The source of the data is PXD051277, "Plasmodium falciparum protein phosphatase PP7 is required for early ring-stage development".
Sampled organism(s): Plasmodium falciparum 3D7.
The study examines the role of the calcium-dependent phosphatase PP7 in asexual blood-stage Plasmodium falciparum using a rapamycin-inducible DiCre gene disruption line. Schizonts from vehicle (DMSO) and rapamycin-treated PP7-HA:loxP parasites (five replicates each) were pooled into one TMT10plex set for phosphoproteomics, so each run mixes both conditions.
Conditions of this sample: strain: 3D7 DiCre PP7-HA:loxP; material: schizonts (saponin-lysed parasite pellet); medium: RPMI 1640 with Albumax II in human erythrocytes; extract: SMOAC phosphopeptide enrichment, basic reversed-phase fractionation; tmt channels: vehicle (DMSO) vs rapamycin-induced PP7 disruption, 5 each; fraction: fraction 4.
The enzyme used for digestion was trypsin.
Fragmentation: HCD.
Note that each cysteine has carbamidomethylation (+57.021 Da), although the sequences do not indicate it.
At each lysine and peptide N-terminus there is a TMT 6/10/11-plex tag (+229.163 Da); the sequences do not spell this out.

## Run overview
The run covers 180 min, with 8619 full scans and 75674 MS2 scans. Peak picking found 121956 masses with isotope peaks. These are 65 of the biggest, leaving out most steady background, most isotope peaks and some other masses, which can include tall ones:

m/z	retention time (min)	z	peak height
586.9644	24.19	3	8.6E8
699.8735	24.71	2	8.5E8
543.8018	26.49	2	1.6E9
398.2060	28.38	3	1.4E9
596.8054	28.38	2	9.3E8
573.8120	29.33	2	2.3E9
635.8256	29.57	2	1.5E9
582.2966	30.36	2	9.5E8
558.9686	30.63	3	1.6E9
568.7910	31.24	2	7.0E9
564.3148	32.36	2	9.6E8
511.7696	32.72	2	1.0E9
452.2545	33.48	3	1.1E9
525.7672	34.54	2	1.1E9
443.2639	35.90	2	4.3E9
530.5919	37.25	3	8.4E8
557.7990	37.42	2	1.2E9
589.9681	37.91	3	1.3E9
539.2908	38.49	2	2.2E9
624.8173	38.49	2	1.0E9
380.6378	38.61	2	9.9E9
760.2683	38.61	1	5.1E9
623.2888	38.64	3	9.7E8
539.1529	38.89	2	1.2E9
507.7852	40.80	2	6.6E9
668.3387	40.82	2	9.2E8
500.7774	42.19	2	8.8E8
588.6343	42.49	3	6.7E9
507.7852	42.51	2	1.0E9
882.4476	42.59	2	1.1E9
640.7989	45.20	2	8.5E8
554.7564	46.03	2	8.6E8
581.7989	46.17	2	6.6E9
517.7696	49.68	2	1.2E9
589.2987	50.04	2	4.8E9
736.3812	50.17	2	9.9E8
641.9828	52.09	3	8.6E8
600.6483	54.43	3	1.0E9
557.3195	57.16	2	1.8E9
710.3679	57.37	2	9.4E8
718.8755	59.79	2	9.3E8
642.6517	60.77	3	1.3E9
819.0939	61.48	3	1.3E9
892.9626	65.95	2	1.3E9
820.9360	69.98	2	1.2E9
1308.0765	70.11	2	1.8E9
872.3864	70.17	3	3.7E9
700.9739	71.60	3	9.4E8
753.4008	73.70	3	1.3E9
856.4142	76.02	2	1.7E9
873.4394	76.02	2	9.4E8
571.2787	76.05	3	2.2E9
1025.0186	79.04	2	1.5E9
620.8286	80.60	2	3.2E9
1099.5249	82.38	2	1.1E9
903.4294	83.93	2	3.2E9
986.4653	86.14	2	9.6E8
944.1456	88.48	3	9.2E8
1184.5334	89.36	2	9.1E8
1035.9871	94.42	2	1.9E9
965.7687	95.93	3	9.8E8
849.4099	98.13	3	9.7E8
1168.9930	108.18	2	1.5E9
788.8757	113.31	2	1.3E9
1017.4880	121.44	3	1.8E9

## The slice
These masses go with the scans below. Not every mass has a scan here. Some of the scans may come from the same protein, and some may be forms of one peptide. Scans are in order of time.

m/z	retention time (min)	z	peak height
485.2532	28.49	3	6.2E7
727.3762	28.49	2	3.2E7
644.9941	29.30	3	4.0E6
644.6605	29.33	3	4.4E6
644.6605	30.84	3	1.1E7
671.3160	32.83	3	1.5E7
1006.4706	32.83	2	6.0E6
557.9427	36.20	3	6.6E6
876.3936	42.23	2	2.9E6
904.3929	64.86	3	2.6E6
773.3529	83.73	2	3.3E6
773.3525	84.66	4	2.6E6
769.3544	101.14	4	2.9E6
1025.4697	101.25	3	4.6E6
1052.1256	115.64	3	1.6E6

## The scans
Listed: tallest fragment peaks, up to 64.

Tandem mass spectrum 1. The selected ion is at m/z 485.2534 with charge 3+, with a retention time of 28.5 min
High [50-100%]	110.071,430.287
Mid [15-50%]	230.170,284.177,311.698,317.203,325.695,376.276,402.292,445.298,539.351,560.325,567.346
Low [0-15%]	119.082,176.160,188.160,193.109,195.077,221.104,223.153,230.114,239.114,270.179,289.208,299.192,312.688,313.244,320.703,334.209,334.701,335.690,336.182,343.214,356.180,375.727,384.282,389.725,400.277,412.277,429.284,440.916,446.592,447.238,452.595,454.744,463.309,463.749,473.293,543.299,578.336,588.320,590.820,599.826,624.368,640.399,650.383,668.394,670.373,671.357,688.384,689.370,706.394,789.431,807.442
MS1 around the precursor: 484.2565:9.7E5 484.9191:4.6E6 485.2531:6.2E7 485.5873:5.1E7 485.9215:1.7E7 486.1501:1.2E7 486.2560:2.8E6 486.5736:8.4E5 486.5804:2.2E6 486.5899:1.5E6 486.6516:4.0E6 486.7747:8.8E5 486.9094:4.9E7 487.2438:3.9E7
Match: SLHT[Phospho]QDSK
Probability correct: 0.98
Peak identities: 430.287 [b2] | 110.071 [imm H] | 317.203 [b1] | 560.325 [y3-H2O] | 230.170 [tag ion] | 402.292 [a2] | 567.346 [b3] | 284.177 [b3++] | 445.298 [y2-H2O] | 539.351 [a3] | 325.695 [b4-H3PO4++] | 376.276 [y1] | 463.309 [y2] | 578.336 [y3] | 688.384 [y4-H2O] | 412.277 [b2-H2O] | 289.208 [a1] | 789.431 [y5-H3PO4] | 452.595 [prec-H3PO4+++] | 650.383 [b4-H3PO4] | 689.370 [y4-NH3] | 389.725 [b5-H3PO4++] | 706.394 [y4] | 447.238 [b6-H3PO4++] | 223.153 [y2-H2O++] | 463.749 [y6-H3PO4++]

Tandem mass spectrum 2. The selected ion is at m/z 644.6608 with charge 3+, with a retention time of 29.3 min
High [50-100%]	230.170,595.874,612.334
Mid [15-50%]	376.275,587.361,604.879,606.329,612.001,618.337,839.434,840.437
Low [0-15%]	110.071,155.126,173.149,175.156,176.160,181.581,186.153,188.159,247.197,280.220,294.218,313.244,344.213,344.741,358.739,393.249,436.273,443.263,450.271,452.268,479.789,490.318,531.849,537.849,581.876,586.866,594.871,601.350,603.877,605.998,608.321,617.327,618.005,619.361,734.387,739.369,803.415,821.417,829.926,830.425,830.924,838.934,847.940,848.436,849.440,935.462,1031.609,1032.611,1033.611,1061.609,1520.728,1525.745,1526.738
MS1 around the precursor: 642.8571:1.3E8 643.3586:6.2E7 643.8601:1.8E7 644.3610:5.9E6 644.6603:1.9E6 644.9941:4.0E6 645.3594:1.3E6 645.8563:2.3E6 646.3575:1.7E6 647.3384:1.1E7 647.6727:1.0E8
Match: KES[Phospho]NSNDENK
Probability correct: 0.99
Peak identities: 230.170 [tag ion] | 376.275 [y1] | 612.001 [prec-H3PO4+++] | 490.318 [y2] | 619.361 [y3] | 849.440 [y5 M+1] | 848.436 [y5] | 608.321 [b7-H3PO4++] | 393.249 [b3-H3PO4++] | 830.425 [y5-H2O] | 734.387 [y4] | 358.739 [b2++] | 601.350 [y3-H2O] | 294.218 [b1++] | 450.271 [b4-H3PO4++] | 935.462 [y6]

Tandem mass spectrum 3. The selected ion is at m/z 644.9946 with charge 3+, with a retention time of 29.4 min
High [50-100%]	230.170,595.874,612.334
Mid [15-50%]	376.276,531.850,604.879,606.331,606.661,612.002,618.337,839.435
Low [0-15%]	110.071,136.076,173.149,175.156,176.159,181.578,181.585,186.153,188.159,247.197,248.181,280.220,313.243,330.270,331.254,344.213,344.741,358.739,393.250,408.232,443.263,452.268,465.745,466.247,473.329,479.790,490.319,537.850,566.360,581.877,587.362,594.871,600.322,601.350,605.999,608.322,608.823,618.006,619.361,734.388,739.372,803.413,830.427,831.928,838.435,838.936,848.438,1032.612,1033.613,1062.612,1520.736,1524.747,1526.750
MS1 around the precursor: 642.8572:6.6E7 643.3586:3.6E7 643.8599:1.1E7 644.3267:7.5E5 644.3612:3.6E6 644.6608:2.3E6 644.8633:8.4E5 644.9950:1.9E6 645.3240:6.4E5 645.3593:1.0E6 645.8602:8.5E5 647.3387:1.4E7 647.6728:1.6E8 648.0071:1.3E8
Match: KES[Phospho]NSNDENK via the M+1 peak
Probability correct: 0.90
Close rivals: KESNS[Phospho]NDENK via the M+1 peak (0.05)
Localization is not certain.
Peak identities for the first candidate: 230.170 [tag ion] | 612.334 [prec-H3PO4+++ M+1] | 376.276 [y1] | 612.002 [prec-H3PO4+++] | 619.361 [y3] | 490.319 [y2] | 848.438 [y5] | 608.823 [b7-H3PO4++ M+1] | 393.250 [b3-H3PO4++] | 830.427 [y5-H2O] | 608.322 [b7-H3PO4++] | 358.739 [b2++] | 601.350 [y3-H2O] | 734.388 [y4]

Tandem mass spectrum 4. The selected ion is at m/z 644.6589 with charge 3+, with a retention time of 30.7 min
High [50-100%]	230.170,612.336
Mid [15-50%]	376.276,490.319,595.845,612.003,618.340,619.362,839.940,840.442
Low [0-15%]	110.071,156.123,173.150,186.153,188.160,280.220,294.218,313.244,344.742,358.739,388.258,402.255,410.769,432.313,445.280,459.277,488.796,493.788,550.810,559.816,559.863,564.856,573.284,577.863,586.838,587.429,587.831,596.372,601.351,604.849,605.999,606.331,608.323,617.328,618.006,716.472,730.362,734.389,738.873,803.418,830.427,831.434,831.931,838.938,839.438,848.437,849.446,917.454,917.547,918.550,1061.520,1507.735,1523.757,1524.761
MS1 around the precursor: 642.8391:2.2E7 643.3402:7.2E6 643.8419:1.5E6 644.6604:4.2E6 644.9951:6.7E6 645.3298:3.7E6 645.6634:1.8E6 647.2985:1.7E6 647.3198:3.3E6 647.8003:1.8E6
The same precursor as scan 2. A modification may sit on another residue here, which would move the fragments between the two sites. The peaks in common include scan 2's b1++, b2++, y1, y2, y3, y4 and y5.
Match: KESNS[Phospho]NDENK
Probability correct: 0.99
Peak identities: 230.170 [tag ion] | 612.003 [prec-H3PO4+++] | 376.276 [y1] | 619.362 [y3] | 490.319 [y2] | 608.323 [b7-H3PO4++] | 493.788 [b5-H3PO4++] | 358.739 [b2++] | 848.437 [y5] | 459.277 [b4++] | 601.351 [y3-H2O] | 402.255 [b3++] | 734.389 [y4] | 830.427 [y5-H2O] | 587.429 [b1] | 294.218 [b1++] | 550.810 [b6-H3PO4++] | 917.454 [y6-H3PO4] | 716.472 [b2] | 918.550 [b4 M+1] | 917.547 [b4]

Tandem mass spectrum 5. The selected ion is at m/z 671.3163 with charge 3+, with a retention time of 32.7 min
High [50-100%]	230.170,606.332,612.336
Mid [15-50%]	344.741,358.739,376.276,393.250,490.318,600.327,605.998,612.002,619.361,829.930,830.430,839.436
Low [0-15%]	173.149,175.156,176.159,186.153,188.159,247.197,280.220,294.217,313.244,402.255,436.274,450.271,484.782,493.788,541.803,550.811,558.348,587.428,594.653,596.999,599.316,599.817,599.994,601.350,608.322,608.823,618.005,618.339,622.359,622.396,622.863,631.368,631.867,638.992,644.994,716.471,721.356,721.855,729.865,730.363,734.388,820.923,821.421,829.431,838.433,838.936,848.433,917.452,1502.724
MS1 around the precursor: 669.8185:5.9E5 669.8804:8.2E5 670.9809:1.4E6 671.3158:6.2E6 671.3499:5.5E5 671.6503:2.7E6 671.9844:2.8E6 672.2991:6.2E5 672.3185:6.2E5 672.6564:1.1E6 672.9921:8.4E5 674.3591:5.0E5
Compared with scan 2, this peptide measures about 79.97 Da heavier. Shared peaks include that scan's b1++, b2++, y1, y2, y3, y4 and y5.
Match: KES[Phospho]NS[Phospho]NDENK
Probability correct: 0.99
Peak identities: 230.170 [tag ion] | 619.361 [y3] | 376.276 [y1] | 490.318 [y2] | 358.739 [b2++] | 393.250 [b3-H3PO4++] | 601.350 [y3-H2O] | 450.271 [b4-H3PO4++] | 917.452 [y6-H3PO4] | 848.433 [y5] | 734.388 [y4] | 294.217 [b1++] | 587.428 [b1] | 716.471 [b2]

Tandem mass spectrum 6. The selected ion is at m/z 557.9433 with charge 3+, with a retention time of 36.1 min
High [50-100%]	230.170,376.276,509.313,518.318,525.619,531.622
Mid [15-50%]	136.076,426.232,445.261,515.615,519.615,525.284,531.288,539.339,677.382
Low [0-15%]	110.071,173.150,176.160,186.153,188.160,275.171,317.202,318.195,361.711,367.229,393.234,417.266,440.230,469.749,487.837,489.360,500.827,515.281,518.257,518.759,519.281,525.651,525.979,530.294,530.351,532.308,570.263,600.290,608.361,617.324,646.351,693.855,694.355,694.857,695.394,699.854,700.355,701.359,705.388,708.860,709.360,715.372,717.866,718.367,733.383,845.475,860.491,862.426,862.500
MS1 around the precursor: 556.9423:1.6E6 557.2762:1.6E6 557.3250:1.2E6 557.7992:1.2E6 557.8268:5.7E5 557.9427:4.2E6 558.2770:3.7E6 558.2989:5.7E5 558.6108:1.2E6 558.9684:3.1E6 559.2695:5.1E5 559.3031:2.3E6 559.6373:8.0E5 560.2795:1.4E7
Match: YRNSESS[Phospho]YK
Probability correct: 0.80
Close rivals: YRNSES[Phospho]SYK (0.15)
Localization is not certain.
Peak identities for the first candidate: 230.170 [tag ion] | 376.276 [y1] | 136.076 [imm Y] | 525.284 [prec-H3PO4+++] | 539.339 [y2] | 646.351 [b3-NH3] | 733.383 [b4-NH3] | 608.361 [y3-H3PO4] | 440.230 [b5++] | 532.308 [b2-NH3] | 275.171 [b2++] | 518.759 [b7-H3PO4++ M+1] | 518.257 [b7-H3PO4++] | 393.234 [b1] | 862.426 [b5-NH3] | 695.394 [y4-H3PO4]

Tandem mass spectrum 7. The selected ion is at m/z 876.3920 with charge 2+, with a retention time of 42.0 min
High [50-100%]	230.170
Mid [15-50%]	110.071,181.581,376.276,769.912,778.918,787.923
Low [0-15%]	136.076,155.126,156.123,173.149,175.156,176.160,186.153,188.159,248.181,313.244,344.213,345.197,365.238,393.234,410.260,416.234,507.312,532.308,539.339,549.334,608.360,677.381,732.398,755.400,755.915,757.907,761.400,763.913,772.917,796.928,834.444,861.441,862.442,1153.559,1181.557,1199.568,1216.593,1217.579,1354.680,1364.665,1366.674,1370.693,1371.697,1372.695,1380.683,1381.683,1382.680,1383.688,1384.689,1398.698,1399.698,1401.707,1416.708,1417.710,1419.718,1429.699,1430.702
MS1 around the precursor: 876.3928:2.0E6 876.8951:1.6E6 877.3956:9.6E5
Match: YRNS[Phospho]ESS[Phospho]YK
Probability correct: 0.50
Close rivals: YRNS[Phospho]ES[Phospho]SYK (0.20); YRNSES[Phospho]S[Phospho]YK (0.15)
Localization is not certain.
Peak identities for the first candidate: 230.170 [tag ion] | 376.276 [y1] | 732.398 [b4-H3PO4] | 539.339 [y2] | 549.334 [b2] | 365.238 [a1] | 393.234 [b1] | 532.308 [b2-NH3] | 608.360 [y3-H3PO4] | 136.076 [imm Y] | 861.441 [b5-H3PO4]

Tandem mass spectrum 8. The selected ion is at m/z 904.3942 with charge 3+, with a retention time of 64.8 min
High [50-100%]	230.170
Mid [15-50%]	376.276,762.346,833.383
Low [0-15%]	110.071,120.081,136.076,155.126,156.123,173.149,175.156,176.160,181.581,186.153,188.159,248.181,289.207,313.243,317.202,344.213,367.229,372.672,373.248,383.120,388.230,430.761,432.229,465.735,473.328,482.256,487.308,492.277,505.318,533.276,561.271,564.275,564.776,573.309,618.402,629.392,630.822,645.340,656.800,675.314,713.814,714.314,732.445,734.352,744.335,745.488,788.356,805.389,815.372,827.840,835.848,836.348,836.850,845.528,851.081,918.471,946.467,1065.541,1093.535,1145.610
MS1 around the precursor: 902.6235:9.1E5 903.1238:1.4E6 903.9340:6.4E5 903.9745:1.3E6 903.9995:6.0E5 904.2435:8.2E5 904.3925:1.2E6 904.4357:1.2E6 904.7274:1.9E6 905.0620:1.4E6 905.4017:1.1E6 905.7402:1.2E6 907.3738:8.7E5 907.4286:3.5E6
Match: HDRYENT[Phospho]S[Phospho]DDEDINIEK
Probability correct: 0.95
Peak identities: 230.170 [tag ion] | 376.276 [y1] | 505.318 [y2] | 110.071 [imm H] | 732.445 [y4] | 482.256 [b2] | 618.402 [y3] | 367.229 [b1] | 136.076 [imm Y] | 564.776 [b7-H3PO4++ M+1] | 465.735 [b5++] | 564.275 [b7-H3PO4++] | 845.528 [y5] | 487.308 [y2-H2O]

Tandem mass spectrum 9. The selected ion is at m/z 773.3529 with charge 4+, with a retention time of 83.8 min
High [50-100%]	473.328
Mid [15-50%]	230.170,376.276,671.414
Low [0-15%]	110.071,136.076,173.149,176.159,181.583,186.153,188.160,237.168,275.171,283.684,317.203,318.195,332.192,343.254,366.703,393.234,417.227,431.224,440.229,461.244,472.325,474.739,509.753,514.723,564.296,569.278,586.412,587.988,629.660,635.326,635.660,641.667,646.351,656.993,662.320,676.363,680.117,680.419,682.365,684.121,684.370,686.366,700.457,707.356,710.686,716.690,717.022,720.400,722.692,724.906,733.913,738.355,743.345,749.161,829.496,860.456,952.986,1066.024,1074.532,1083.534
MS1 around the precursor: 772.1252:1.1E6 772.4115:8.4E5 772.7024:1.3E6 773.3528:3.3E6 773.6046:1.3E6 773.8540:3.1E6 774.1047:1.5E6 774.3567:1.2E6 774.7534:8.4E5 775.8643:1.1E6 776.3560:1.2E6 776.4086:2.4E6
Match: YRNS[Phospho]ES[Phospho]SYKS[Phospho]M[Oxidation]VDENIPK
Probability correct: 0.20
Close rivals: YRNS[Phospho]ESS[Phospho]YKS[Phospho]M[Oxidation]VDENIPK (0.20); YRNS[Phospho]ESSY[Phospho]KS[Phospho]M[Oxidation]VDENIPK (0.15); YRNS[Phospho]ES[Phospho]S[Phospho]YKSM[Oxidation]VDENIPK (0.15)
Localization is not certain.
Peak identities for the first candidate: 473.328 [y2] | 230.170 [tag ion] | 376.276 [y1] | 431.224 [b5-H3PO4++] | 366.703 [b4-H3PO4++] | 237.168 [y2++] | 275.171 [b2++] | 136.076 [imm Y] | 586.412 [y3] | 332.192 [b3++] | 393.234 [b1] | 829.496 [y5] | 700.457 [y4] | 514.723 [b6-H3PO4++] | 646.351 [b3-NH3]

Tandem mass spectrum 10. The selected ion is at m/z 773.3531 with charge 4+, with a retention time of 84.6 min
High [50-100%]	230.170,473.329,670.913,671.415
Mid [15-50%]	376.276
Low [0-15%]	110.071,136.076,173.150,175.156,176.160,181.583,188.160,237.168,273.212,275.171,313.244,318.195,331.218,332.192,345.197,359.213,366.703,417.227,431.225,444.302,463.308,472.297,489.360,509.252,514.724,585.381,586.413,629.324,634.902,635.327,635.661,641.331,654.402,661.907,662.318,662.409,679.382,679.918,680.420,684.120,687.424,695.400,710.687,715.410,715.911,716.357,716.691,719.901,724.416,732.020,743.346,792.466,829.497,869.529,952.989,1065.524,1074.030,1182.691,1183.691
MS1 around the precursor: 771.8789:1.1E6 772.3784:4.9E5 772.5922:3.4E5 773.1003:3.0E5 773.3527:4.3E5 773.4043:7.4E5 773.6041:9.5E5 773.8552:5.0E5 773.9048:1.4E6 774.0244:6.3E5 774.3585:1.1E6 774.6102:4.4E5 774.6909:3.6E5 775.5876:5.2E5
Match: YRNS[Phospho]ES[Phospho]SYKS[Phospho]M[Oxidation]VDENIPK
Probability correct: 0.25
Close rivals: YRNS[Phospho]ES[Phospho]S[Phospho]YKSM[Oxidation]VDENIPK (0.15); YRNS[Phospho]ES[Phospho]SY[Phospho]KSM[Oxidation]VDENIPK (0.15)
Localization is not certain.
Peak identities for the first candidate: 473.329 [y2] | 230.170 [tag ion] | 376.276 [y1] | 431.225 [b5-H3PO4++] | 366.703 [b4-H3PO4++] | 237.168 [y2++] | 332.192 [b3++] | 275.171 [b2++] | 586.413 [y3] | 829.497 [y5] | 136.076 [imm Y] | 514.724 [b6-H3PO4++]

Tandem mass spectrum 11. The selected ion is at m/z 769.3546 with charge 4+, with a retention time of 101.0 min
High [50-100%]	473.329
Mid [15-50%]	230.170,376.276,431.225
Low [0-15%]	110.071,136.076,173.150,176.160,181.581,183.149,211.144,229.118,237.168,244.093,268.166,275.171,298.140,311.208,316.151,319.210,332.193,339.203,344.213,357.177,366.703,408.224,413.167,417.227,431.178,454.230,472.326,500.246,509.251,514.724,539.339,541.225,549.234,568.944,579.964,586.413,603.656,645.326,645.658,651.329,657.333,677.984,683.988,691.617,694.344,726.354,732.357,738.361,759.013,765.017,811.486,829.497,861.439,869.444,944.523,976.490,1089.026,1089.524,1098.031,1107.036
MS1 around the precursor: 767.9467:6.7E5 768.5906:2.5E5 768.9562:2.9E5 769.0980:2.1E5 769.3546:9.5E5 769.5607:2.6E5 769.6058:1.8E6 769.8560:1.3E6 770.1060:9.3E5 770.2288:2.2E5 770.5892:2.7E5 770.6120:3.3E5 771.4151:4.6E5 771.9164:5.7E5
Match: YRNS[Phospho]ES[Phospho]SYKS[Phospho]MVDENIPK
Probability correct: 0.30
Close rivals: YRNS[Phospho]ES[Phospho]S[Phospho]YKSMVDENIPK (0.25); YRNS[Phospho]ES[Phospho]SY[Phospho]KSMVDENIPK (0.15)
Localization is not certain.
Peak identities for the first candidate: 473.329 [y2] | 230.170 [tag ion] | 376.276 [y1] | 431.225 [b5-H3PO4++] | 183.149 [internal IP-CO] | 454.230 [internal ENIP] | 366.703 [b4-H3PO4++] | 237.168 [y2++] | 211.144 [internal IP] | 357.177 [internal ENI] | 275.171 [b2++] | 332.193 [b3++] | 244.093 [internal EN] | 944.523 [y6] | 586.413 [y3] | 136.076 [imm Y] | 829.497 [y5] | 861.439 [b5-H3PO4] | 811.486 [y5-H2O] | 514.724 [b6-H3PO4++]

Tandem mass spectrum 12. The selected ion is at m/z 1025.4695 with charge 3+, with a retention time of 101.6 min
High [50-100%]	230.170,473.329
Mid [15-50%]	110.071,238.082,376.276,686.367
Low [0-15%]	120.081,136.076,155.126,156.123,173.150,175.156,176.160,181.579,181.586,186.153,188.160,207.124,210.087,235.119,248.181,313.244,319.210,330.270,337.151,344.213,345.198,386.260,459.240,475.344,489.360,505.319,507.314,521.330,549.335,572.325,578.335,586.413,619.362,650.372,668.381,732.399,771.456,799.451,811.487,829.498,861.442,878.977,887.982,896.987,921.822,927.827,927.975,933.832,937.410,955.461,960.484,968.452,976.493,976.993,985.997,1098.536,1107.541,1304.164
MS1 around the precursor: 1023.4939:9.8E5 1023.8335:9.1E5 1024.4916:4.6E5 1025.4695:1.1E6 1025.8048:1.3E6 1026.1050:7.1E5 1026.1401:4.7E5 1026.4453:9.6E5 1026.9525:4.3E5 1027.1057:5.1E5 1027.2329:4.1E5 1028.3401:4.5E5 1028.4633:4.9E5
Match: YRNS[Phospho]ES[Phospho]S[Phospho]YKSMVDENIPK
Probability correct: 0.15
Close rivals: YRNS[Phospho]ES[Phospho]SYKS[Phospho]MVDENIPK (0.15); YRNS[Phospho]ESS[Phospho]YKS[Phospho]MVDENIPK (0.10); YRNS[Phospho]ES[Phospho]SY[Phospho]KSMVDENIPK (0.10)
Localization is not certain.
Peak identities for the first candidate: 230.170 [tag ion] | 473.329 [y2] | 376.276 [y1] | 136.076 [imm Y] | 829.498 [y5] | 732.399 [b4-H3PO4] | 861.442 [b5-H3PO4] | 586.413 [y3] | 811.487 [y5-H2O] | 549.335 [b2]

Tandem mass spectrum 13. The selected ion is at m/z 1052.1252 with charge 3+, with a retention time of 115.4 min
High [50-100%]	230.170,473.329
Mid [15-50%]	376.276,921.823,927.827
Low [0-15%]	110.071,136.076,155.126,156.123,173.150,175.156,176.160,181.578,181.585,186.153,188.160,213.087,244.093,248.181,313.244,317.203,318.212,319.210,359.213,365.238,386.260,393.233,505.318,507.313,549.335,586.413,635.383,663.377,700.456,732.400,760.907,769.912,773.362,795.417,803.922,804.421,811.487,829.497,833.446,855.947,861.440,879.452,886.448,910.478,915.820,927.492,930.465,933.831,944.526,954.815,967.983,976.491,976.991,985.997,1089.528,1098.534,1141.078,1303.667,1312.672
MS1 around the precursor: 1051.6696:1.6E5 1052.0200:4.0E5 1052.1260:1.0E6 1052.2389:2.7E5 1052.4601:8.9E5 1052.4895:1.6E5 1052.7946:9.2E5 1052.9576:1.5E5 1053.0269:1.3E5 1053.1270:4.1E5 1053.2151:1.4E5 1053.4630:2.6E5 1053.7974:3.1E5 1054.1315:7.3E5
Match: YRNSES[Phospho]S[Phospho]Y[Phospho]KS[Phospho]MVDENIPK
Probability correct: 0.45
Close rivals: YRNS[Phospho]ES[Phospho]S[Phospho]YKS[Phospho]MVDENIPK (0.15); YRNS[Phospho]ES[Phospho]SY[Phospho]KS[Phospho]MVDENIPK (0.10); YRNS[Phospho]ES[Phospho]S[Phospho]Y[Phospho]KSMVDENIPK (0.10)
Localization is not certain.
Peak identities for the first candidate: 473.329 [y2] | 230.170 [tag ion] | 376.276 [y1] | 829.497 [y5] | 732.400 [b4-H2O] | 861.440 [b5-H2O] | 549.335 [b2] | 136.076 [imm Y] | 811.487 [y5-H2O] | 927.492 [y6-NH3] | 663.377 [b3] | 586.413 [y3] | 944.526 [y6] | 700.456 [y4] | 879.452 [b5] | 393.233 [b1] | 365.238 [a1] | 635.383 [a3]

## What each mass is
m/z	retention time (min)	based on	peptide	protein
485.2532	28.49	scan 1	SLHT[Phospho]QDSK	Uncharacterized protein (Q8IDW9)
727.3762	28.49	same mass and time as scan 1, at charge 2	SLHT[Phospho]QDSK	Uncharacterized protein (Q8IDW9)
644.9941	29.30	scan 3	KES[Phospho]NSNDENK via the M+1 peak (site uncertain)	Uncharacterized protein (Q8IDW9)
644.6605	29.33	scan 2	KES[Phospho]NSNDENK	Uncharacterized protein (Q8IDW9)
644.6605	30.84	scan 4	KESNS[Phospho]NDENK	Uncharacterized protein (Q8IDW9)
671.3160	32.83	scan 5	KES[Phospho]NS[Phospho]NDENK	Uncharacterized protein (Q8IDW9)
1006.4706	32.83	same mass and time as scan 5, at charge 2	KES[Phospho]NS[Phospho]NDENK	Uncharacterized protein (Q8IDW9)
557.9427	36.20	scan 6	YRNSESS[Phospho]YK (site uncertain)	Uncharacterized protein (Q8IDW9)
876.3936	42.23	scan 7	YRNS[Phospho]ESS[Phospho]YK (site uncertain)	Uncharacterized protein (Q8IDW9)
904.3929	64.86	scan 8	HDRYENT[Phospho]S[Phospho]DDEDINIEK	Uncharacterized protein (Q8IDW9)
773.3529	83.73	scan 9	YRNS[Phospho]ES[Phospho]SYKS[Phospho]M[Oxidation]VDENIPK (only a guess)	Uncharacterized protein (Q8IDW9), if the peptide is right
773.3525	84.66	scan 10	YRNS[Phospho]ES[Phospho]SYKS[Phospho]M[Oxidation]VDENIPK (only a guess)	Uncharacterized protein (Q8IDW9), if the peptide is right
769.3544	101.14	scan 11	YRNS[Phospho]ES[Phospho]SYKS[Phospho]MVDENIPK (only a guess)	Uncharacterized protein (Q8IDW9), if the peptide is right
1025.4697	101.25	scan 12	YRNS[Phospho]ES[Phospho]S[Phospho]YKSMVDENIPK (only a guess)	Uncharacterized protein (Q8IDW9), if the peptide is right
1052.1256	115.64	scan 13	YRNSES[Phospho]S[Phospho]Y[Phospho]KS[Phospho]MVDENIPK (site uncertain)	Uncharacterized protein (Q8IDW9)

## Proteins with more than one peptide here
- Scans 1, 2, 3, 4, 5, 6, 7, 8 and 13: 5 peptides of Uncharacterized protein (PF3D7_1336200, Q8IDW9). These scans cover residues 28-35, 96-105, 195-212 and 245-261 of its 297 residues. Scans 9, 10, 11 and 12 may belong here too.